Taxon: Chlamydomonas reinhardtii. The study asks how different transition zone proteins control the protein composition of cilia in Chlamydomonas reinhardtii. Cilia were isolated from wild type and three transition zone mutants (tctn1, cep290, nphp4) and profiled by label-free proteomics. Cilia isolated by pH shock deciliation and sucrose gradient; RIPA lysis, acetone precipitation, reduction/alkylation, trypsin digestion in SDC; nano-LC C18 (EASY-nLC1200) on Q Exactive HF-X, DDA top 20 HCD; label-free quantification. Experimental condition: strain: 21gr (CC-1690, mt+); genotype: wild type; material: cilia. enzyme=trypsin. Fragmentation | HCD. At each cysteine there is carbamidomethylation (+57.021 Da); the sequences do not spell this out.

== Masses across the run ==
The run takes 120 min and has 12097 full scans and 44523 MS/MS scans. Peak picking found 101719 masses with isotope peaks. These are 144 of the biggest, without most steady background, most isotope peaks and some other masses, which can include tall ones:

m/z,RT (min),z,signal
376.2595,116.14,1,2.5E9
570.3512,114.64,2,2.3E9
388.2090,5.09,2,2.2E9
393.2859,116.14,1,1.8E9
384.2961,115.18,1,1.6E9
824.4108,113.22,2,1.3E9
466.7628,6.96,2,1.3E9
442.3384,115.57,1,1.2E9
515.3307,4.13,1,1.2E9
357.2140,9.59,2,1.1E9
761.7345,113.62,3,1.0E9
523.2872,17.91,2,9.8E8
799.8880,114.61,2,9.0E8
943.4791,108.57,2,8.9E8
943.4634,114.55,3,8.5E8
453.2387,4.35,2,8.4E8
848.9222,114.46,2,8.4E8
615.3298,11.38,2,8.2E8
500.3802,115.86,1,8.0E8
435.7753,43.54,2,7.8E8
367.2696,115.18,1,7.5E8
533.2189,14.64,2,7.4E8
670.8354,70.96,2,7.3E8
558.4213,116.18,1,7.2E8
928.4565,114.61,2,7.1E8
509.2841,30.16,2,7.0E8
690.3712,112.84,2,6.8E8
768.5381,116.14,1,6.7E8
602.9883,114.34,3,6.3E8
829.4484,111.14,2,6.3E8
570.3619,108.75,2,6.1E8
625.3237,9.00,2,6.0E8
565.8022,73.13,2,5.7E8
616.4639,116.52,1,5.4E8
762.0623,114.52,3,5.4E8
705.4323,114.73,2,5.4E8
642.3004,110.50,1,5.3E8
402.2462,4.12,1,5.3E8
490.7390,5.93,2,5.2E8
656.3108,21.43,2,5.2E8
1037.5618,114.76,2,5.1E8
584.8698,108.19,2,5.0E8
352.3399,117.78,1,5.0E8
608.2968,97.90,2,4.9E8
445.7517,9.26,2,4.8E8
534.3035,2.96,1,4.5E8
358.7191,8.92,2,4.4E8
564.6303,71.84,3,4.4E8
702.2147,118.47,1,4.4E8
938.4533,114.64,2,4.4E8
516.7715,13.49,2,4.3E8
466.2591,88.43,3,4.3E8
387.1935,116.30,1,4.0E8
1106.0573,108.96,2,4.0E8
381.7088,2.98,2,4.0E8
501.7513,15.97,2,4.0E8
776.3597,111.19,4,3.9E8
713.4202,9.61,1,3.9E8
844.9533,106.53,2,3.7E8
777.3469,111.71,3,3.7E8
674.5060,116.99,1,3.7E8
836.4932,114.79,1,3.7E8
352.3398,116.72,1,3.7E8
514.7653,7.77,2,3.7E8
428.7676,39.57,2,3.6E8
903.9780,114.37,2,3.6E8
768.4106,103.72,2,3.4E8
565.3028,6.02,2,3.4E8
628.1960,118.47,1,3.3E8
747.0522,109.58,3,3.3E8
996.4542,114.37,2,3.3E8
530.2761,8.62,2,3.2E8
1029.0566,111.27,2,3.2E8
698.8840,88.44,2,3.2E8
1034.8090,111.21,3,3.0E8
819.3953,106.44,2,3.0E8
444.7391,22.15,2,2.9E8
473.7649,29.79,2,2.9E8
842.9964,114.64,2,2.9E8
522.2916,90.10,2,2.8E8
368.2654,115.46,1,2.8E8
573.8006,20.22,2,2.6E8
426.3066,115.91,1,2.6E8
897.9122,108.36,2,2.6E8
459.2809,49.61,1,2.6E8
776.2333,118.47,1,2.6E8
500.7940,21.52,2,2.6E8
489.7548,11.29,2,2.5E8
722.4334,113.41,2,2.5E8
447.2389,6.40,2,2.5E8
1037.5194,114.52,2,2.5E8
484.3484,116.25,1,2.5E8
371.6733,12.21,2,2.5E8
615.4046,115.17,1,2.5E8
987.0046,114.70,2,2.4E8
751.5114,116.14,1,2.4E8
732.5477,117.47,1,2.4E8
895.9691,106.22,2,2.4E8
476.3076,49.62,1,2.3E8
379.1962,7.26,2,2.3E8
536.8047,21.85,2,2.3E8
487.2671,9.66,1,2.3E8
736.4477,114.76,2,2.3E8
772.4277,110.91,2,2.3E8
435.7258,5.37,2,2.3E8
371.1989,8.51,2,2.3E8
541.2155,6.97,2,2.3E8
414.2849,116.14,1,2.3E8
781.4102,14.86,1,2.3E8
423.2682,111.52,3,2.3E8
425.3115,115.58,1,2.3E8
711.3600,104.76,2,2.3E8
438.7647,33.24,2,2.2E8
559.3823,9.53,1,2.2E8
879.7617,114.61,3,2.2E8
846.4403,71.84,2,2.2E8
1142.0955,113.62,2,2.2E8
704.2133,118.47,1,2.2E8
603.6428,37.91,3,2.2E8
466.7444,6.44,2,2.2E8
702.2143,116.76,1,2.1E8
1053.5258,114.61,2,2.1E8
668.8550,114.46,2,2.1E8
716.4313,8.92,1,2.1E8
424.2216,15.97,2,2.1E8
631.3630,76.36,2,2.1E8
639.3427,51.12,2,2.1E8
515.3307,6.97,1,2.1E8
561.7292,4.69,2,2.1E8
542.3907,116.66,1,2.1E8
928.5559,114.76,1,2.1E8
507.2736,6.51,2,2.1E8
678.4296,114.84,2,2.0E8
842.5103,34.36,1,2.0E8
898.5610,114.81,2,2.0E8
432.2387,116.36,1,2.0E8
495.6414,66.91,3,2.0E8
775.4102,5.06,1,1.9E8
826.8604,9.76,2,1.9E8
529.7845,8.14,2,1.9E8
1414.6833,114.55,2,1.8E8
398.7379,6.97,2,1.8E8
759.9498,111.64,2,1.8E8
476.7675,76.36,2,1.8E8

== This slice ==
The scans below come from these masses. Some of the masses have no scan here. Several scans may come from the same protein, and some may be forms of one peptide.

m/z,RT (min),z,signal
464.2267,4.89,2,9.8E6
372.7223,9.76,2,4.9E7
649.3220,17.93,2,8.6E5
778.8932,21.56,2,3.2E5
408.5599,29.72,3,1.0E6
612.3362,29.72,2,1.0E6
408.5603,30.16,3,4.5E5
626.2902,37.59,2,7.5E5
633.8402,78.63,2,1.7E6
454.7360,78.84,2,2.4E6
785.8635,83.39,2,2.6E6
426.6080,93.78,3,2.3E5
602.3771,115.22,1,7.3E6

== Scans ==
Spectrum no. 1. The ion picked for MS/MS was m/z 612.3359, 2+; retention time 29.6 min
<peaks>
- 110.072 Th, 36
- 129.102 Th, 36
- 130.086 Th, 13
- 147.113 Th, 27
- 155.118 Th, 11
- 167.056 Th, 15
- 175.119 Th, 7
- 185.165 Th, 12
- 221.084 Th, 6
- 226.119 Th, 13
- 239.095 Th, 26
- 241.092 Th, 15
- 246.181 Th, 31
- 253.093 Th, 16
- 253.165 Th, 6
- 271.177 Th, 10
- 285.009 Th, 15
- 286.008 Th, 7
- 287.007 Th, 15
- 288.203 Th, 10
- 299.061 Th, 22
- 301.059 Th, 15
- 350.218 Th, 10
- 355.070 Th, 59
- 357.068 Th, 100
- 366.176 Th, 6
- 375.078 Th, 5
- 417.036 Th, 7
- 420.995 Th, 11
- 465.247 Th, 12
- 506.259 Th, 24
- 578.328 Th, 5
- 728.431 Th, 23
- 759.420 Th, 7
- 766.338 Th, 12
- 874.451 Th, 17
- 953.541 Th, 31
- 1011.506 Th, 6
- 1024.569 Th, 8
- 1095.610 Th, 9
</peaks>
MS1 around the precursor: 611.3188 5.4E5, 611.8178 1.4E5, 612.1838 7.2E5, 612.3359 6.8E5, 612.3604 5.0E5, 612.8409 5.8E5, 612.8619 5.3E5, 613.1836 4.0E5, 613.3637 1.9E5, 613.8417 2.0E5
Best candidate: LVHDIVEGDVK
P(correct): 99%
Source protein: Radial spoke protein 17 (RSP17, Q27YT8)
Fragment ions: 110.072 imm(H), 129.102 y1-H2O, 130.086 y1-NH3, 147.113 y1, 185.165 a2, 246.181 y2, 350.218 b3, 366.176 HDI internal, 465.247 b4, 506.259 y9^2, 578.328 b5, 759.420 y7, 874.451 y8, 1011.506 y9

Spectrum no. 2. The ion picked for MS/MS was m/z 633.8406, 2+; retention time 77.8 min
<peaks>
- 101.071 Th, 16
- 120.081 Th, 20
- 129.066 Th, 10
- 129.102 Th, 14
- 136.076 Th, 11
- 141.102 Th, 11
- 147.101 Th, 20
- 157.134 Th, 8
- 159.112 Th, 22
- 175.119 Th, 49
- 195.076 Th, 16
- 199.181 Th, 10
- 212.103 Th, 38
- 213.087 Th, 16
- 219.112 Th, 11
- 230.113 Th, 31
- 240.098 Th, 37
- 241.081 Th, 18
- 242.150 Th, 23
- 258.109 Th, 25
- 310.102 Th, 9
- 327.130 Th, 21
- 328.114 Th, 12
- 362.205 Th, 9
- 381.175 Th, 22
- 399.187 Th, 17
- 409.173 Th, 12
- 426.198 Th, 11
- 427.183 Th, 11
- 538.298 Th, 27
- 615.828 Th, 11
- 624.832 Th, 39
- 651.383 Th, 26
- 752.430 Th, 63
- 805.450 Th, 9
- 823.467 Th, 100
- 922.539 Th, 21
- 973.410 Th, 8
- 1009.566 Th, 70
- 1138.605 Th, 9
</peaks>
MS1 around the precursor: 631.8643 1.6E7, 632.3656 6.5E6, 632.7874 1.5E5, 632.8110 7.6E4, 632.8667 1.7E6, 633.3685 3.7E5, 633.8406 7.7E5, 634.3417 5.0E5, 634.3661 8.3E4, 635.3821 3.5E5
Best candidate: QESVATLSLYR
P(correct): 99%
Source protein: Radial spoke protein 17 (RSP17, Q27YT8)
Fragment ions: 101.071 a1, 136.076 imm(Y), 175.119 y1, 230.113 a2, 240.098 b2-H2O, 241.081 b2-NH3, 258.109 b2, 327.130 b3-H2O, 328.114 b3-NH3, 426.198 b4-H2O, 427.183 b4-NH3, 538.298 y4, 624.832 p-H2O^2, 651.383 y5, 752.430 y6, 805.450 y7-H2O, 823.467 y7, 922.539 y8, 1009.566 y9, 1138.605 y10

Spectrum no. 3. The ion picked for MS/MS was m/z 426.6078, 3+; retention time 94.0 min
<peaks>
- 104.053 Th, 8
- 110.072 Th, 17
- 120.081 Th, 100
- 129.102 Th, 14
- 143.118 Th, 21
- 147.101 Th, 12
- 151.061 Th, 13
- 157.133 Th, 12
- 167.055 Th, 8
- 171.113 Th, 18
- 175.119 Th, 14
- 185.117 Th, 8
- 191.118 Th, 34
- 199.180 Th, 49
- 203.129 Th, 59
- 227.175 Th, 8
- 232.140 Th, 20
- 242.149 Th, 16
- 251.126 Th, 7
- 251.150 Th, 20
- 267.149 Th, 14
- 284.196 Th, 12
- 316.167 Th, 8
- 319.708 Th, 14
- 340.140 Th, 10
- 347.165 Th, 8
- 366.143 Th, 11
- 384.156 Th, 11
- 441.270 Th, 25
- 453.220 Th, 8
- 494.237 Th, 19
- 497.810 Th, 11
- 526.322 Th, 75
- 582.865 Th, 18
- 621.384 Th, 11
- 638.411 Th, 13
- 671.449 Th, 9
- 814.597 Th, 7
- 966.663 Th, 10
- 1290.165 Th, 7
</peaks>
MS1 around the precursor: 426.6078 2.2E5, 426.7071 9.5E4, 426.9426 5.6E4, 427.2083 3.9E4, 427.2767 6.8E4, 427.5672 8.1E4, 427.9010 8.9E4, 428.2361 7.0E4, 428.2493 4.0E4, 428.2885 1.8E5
Best candidate: LLGLAATPLRPR
P(correct): 99%
Source protein: C2 domain-containing protein (CHLRE_06g254850v5, A0A2K3DM86)
Fragment ions: 175.119 y1, 199.180 a2, 227.175 b2, 242.149 GLA internal, 284.196 b3, 319.708 y5^2, 441.270 y8^2, 497.810 y9^2, 526.322 y10^2, 582.865 y11^2, 621.384 y5-NH3, 638.411 y5

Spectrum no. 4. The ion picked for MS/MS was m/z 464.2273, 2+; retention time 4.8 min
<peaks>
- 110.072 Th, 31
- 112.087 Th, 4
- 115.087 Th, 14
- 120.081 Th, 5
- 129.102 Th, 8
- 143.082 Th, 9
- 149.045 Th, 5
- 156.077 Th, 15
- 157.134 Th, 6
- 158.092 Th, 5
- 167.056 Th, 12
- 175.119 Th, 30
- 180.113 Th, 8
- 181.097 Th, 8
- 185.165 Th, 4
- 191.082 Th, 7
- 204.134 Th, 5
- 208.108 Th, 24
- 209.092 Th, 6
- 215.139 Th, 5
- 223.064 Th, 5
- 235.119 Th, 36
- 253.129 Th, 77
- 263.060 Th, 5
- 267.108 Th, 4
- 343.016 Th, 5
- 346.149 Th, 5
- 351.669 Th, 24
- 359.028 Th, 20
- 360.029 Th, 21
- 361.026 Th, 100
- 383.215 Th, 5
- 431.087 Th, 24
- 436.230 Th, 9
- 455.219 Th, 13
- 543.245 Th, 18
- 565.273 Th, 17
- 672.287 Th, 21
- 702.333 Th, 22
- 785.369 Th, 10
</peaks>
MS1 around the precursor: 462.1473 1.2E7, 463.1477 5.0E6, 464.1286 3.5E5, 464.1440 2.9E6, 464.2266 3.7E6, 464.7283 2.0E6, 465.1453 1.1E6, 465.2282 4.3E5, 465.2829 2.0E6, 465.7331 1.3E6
Best candidate: AALECAHR
P(correct): 99%
Source protein: S-(hydroxymethyl)glutathione dehydrogenase (CHLRE_12g543350v5, A0A2K3D6Q9)
Fragment ions: 110.072 imm(H), 112.087 imm(R-NH3), 115.087 a2, 143.082 b2, 158.092 y1-NH3, 175.119 y1, 383.215 y3, 455.219 p-H2O^2, 543.245 y4, 672.287 y5, 785.369 y6

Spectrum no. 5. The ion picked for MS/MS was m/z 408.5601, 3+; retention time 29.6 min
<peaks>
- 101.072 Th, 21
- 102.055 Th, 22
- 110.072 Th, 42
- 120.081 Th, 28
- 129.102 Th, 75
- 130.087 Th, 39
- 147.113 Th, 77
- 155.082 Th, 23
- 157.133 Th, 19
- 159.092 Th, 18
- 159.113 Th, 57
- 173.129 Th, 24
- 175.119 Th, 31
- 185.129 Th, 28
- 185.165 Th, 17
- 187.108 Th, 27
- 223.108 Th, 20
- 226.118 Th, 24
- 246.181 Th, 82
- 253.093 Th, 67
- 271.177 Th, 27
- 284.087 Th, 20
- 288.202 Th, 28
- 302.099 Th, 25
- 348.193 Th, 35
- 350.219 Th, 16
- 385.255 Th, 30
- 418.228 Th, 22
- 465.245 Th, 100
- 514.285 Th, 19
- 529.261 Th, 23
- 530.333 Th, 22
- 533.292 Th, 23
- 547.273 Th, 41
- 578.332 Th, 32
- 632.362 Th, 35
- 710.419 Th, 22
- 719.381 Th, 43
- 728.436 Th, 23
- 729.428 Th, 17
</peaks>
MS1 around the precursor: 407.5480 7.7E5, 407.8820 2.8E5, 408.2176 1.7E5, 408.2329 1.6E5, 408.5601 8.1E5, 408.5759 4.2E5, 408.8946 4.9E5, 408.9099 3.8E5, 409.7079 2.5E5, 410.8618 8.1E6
The same neutral mass as scan 1, in a different charge state and at about the same time. Shared peaks include that scan's b3, b4, b5, y1 and y2.
Best candidate: LVHDIVEGDVK
P(correct): 99%
Source protein: Radial spoke protein 17 (RSP17, Q27YT8)
Fragment ions: 102.055 imm(E), 110.072 imm(H), 129.102 y1-H2O, 130.087 y1-NH3, 147.113 y1, 185.165 a2, 246.181 y2, 284.087 EGD-H2O internal, 302.099 EGD internal, 350.219 b3, 418.228 y4, 465.245 b4, 529.261 y5-H2O, 547.273 y5, 578.332 b5

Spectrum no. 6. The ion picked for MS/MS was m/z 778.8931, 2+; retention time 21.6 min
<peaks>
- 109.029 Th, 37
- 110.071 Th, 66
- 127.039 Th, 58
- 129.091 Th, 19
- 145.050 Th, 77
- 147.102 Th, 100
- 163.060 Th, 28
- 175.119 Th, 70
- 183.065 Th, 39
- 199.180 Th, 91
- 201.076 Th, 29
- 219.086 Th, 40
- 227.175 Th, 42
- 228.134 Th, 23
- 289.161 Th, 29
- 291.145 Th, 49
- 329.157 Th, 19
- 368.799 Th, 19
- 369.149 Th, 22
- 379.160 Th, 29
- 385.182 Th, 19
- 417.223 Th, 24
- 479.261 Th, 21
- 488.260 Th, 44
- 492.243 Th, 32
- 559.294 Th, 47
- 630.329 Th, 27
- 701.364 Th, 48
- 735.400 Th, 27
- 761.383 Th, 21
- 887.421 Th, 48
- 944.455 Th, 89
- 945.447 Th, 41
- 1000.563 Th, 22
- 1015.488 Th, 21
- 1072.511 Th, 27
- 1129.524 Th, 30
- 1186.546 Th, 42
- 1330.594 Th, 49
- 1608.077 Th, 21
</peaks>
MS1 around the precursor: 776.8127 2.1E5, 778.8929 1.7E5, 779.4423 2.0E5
Best candidate: LLGSGGGAGGEAAAAQGGR
P(correct): 99%
Source protein: C2 domain-containing protein (CHLRE_06g254850v5, A0A2K3DM86)
Fragment ions: 175.119 y1, 199.180 a2, 227.175 b2, 289.161 y3, 417.223 y4, 488.260 y5, 559.294 y6, 630.329 y7, 701.364 y8, 887.421 y10, 944.455 y11, 1015.488 y12, 1072.511 y13, 1129.524 y14, 1186.546 y15, 1330.594 y17

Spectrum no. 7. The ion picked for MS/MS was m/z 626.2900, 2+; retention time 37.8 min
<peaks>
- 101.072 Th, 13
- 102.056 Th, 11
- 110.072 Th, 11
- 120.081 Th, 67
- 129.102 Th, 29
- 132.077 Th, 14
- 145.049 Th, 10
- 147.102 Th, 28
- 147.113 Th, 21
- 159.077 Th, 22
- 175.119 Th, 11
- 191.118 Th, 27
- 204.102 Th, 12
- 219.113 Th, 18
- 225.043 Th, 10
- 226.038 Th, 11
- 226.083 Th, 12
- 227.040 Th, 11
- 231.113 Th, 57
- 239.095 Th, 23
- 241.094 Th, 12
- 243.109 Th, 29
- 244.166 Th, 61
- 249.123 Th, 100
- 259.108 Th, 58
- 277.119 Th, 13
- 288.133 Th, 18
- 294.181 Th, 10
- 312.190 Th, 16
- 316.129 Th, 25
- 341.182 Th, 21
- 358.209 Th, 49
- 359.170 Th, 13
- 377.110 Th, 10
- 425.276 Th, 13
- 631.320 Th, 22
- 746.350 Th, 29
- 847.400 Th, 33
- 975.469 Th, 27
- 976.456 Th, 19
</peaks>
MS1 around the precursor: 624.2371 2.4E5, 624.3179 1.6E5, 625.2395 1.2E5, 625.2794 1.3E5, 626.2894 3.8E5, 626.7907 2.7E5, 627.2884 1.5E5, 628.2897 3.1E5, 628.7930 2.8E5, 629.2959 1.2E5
Best candidate: EFGATDCINPK
P(correct): 99%
Source protein: S-(hydroxymethyl)glutathione dehydrogenase (CHLRE_12g543350v5, A0A2K3D6Q9)
Fragment ions: 102.056 a1, 120.081 imm(F), 129.102 y1-H2O, 147.113 y1, 244.166 y2, 249.123 a2, 259.108 b2-H2O, 277.119 b2, 316.129 b3-H2O, 341.182 y3-NH3, 358.209 y3, 377.110 TDC internal, 631.320 y5, 746.350 y6, 847.400 y7

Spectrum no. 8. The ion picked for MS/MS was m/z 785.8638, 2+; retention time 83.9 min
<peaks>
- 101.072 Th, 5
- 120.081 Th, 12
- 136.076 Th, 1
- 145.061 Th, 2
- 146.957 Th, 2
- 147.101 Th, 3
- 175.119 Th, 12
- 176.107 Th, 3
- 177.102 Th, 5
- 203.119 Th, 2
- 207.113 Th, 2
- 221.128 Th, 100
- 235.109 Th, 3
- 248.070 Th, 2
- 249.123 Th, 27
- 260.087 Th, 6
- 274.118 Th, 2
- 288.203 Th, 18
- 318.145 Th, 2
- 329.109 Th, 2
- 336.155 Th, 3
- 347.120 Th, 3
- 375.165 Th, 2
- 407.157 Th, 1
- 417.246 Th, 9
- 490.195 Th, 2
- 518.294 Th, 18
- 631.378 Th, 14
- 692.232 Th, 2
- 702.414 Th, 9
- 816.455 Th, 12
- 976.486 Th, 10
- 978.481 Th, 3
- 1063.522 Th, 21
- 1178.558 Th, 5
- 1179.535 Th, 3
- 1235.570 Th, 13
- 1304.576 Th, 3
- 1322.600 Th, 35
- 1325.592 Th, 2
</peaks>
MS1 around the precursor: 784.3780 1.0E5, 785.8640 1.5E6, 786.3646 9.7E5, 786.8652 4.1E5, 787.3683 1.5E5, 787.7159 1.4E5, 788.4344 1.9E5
Best candidate: TFSGDSCNALTELR
P(correct): 99%
Source protein: Radial spoke protein 17 (RSP17, Q27YT8)
Fragment ions: 120.081 imm(F), 145.061 SG internal, 175.119 y1, 207.113 FS-CO internal, 221.128 a2, 235.109 FS internal, 248.070 SC internal, 249.123 b2, 260.087 SGD internal, 288.203 y2, 318.145 b3-H2O, 336.155 b3, 347.120 SGDS internal, 375.165 b4-H2O, 407.157 FSGD internal, 417.246 y3, 490.195 b5-H2O, 518.294 y4, 631.378 y5, 702.414 y6, 816.455 y7, 976.486 y8, 1063.522 y9, 1235.570 y11, 1322.600 y12

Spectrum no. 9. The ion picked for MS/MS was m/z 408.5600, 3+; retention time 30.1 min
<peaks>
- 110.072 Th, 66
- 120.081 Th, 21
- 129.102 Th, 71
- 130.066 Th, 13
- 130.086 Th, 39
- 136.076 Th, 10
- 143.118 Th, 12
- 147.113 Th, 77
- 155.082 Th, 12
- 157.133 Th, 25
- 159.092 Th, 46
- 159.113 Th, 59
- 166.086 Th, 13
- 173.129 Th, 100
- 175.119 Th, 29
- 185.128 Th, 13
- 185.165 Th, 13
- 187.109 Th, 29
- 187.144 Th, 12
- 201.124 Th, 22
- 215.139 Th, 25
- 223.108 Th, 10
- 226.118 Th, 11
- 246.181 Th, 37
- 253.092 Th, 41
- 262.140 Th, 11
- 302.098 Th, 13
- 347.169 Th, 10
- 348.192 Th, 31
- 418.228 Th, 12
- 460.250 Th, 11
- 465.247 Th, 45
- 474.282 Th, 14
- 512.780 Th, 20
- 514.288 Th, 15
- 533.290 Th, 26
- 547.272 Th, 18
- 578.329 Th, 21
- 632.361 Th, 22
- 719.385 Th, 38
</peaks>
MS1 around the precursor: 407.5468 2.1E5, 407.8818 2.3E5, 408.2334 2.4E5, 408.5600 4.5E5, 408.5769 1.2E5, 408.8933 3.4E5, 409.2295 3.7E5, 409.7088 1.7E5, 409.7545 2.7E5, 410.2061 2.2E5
Same precursor as scan 5. The peaks in common include that scan's b4, b5, y1, y2, y4 and y5.
Best candidate: LVHDIVEGDVK
P(correct): 99%
Source protein: Radial spoke protein 17 (RSP17, Q27YT8)
Fragment ions: 110.072 imm(H), 129.102 y1-H2O, 130.086 y1-NH3, 147.113 y1, 185.165 a2, 246.181 y2, 302.098 EGD internal, 418.228 y4, 465.247 b4, 547.272 y5, 578.329 b5

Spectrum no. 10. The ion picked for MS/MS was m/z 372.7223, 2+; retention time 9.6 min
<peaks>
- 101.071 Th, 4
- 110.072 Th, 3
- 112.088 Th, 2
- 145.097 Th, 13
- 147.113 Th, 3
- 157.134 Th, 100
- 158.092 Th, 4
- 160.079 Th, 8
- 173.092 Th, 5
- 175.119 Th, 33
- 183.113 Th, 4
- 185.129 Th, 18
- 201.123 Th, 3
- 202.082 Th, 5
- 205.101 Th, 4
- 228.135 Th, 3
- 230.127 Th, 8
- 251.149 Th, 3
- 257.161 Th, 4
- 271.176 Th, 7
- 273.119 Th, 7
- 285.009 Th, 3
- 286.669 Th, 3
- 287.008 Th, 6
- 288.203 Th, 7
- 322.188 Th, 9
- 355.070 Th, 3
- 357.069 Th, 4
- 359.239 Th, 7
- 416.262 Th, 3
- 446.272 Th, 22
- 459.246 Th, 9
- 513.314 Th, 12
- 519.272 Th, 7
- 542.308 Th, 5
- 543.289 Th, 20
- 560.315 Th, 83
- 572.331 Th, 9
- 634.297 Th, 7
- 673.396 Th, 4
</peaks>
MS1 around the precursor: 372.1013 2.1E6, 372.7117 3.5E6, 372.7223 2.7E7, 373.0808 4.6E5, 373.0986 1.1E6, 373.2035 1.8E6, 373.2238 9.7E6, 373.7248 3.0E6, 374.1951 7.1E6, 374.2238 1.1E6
Best candidate: AISQGIR
P(correct): 60%
Fragment ions: 101.071 imm(Q), 112.088 imm(R-NH3), 157.134 a2, 158.092 y1-NH3, 175.119 y1, 183.113 IS-H2O internal, 185.129 b2, 201.123 IS internal, 271.176 y2-NH3, 273.119 SQG internal, 288.203 y2, 542.308 y5-H2O, 543.289 y5-NH3, 560.315 y5, 673.396 y6

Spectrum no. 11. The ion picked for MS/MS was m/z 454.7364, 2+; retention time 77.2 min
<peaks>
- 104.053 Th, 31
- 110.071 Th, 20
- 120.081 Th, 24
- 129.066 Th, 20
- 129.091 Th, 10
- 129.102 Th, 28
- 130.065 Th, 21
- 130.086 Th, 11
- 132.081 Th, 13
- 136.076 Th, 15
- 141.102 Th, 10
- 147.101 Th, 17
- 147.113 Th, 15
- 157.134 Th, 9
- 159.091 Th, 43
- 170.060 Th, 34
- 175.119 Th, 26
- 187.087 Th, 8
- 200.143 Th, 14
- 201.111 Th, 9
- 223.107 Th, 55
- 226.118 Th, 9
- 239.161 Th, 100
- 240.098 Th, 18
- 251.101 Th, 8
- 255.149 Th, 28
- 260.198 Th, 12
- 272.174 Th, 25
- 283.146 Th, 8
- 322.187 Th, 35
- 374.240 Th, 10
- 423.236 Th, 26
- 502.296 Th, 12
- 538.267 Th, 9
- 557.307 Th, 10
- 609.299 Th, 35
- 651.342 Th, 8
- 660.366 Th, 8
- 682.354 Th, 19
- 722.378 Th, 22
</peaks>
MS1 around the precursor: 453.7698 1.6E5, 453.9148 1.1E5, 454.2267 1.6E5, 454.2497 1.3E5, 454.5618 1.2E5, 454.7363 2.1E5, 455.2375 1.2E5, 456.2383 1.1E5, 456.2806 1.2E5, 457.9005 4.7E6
Best candidate: WLADFTR
P(correct): 99%
Source protein: Radial spoke protein 17 (RSP17, Q27YT8)
Fragment ions: 120.081 imm(F), 159.091 imm(W), 175.119 y1, 272.174 a2, 423.236 y3, 538.267 y4, 609.299 y5, 722.378 y6

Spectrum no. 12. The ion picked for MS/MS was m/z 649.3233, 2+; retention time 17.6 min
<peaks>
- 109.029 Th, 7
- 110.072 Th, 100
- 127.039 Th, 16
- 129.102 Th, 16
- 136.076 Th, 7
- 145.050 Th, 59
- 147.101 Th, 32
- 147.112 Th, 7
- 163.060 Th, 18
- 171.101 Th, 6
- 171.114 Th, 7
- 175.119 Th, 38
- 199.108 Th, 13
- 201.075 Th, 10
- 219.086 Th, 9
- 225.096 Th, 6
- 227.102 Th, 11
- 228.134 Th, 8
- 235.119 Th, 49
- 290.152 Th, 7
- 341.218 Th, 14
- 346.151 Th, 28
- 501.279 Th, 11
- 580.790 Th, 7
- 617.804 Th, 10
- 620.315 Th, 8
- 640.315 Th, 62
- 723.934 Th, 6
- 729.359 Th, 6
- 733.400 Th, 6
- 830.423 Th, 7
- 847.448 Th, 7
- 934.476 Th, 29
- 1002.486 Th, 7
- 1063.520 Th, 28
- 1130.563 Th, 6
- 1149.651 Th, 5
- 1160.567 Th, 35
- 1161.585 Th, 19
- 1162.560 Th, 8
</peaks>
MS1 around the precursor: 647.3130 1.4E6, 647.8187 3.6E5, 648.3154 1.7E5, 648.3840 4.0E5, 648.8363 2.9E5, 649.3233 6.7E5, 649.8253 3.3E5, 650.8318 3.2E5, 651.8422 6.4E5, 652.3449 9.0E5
Best candidate: HPESNLCVSVR
P(correct): 99%
Source protein: S-(hydroxymethyl)glutathione dehydrogenase (CHLRE_12g543350v5, A0A2K3D6Q9)
Fragment ions: 110.072 imm(H), 175.119 y1, 199.108 PE-CO internal, 227.102 PE internal, 228.134 NL internal, 235.119 b2, 346.151 b3-H2O, 580.790 y10^2, 620.315 y5, 640.315 p-H2O^2, 733.400 y6, 830.423 y7-NH3, 847.448 y7, 934.476 y8, 1063.520 y9, 1160.567 y10

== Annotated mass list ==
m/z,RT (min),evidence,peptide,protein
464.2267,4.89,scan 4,AALECAHR,S-(hydroxymethyl)glutathione dehydrogenase (A0A2K3D6Q9)
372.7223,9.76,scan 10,AISQGIR (uncertain),-
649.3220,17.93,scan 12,HPESNLCVSVR,S-(hydroxymethyl)glutathione dehydrogenase (A0A2K3D6Q9)
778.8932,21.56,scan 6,LLGSGGGAGGEAAAAQGGR,C2 domain-containing protein (A0A2K3DM86)
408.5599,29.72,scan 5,LVHDIVEGDVK,RSP17
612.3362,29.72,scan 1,LVHDIVEGDVK,RSP17
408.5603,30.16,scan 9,LVHDIVEGDVK,RSP17
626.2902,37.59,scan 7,EFGATDCINPK,S-(hydroxymethyl)glutathione dehydrogenase (A0A2K3D6Q9)
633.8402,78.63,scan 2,QESVATLSLYR,RSP17
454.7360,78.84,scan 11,WLADFTR,RSP17
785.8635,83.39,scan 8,TFSGDSCNALTELR,RSP17
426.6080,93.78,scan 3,LLGLAATPLRPR,C2 domain-containing protein (A0A2K3DM86)
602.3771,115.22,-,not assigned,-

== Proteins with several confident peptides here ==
- Scans 1, 2, 5, 8, 9 and 11: 4 peptides of Radial spoke protein 17 (RSP17, Q27YT8). These scans cover residues 814-827 and 892-920 of its 926 residues.
- Scans 3 and 6: 2 peptides of C2 domain-containing protein (CHLRE_06g254850v5, A0A2K3DM86). These scans cover residues 575-593 and 598-609 of its 1374 residues.
- Scans 4, 7 and 12: 3 peptides of S-(hydroxymethyl)glutathione dehydrogenase (CHLRE_12g543350v5, A0A2K3D6Q9). These scans cover residues 112-122, 242-252 and 285-292 of its 382 residues.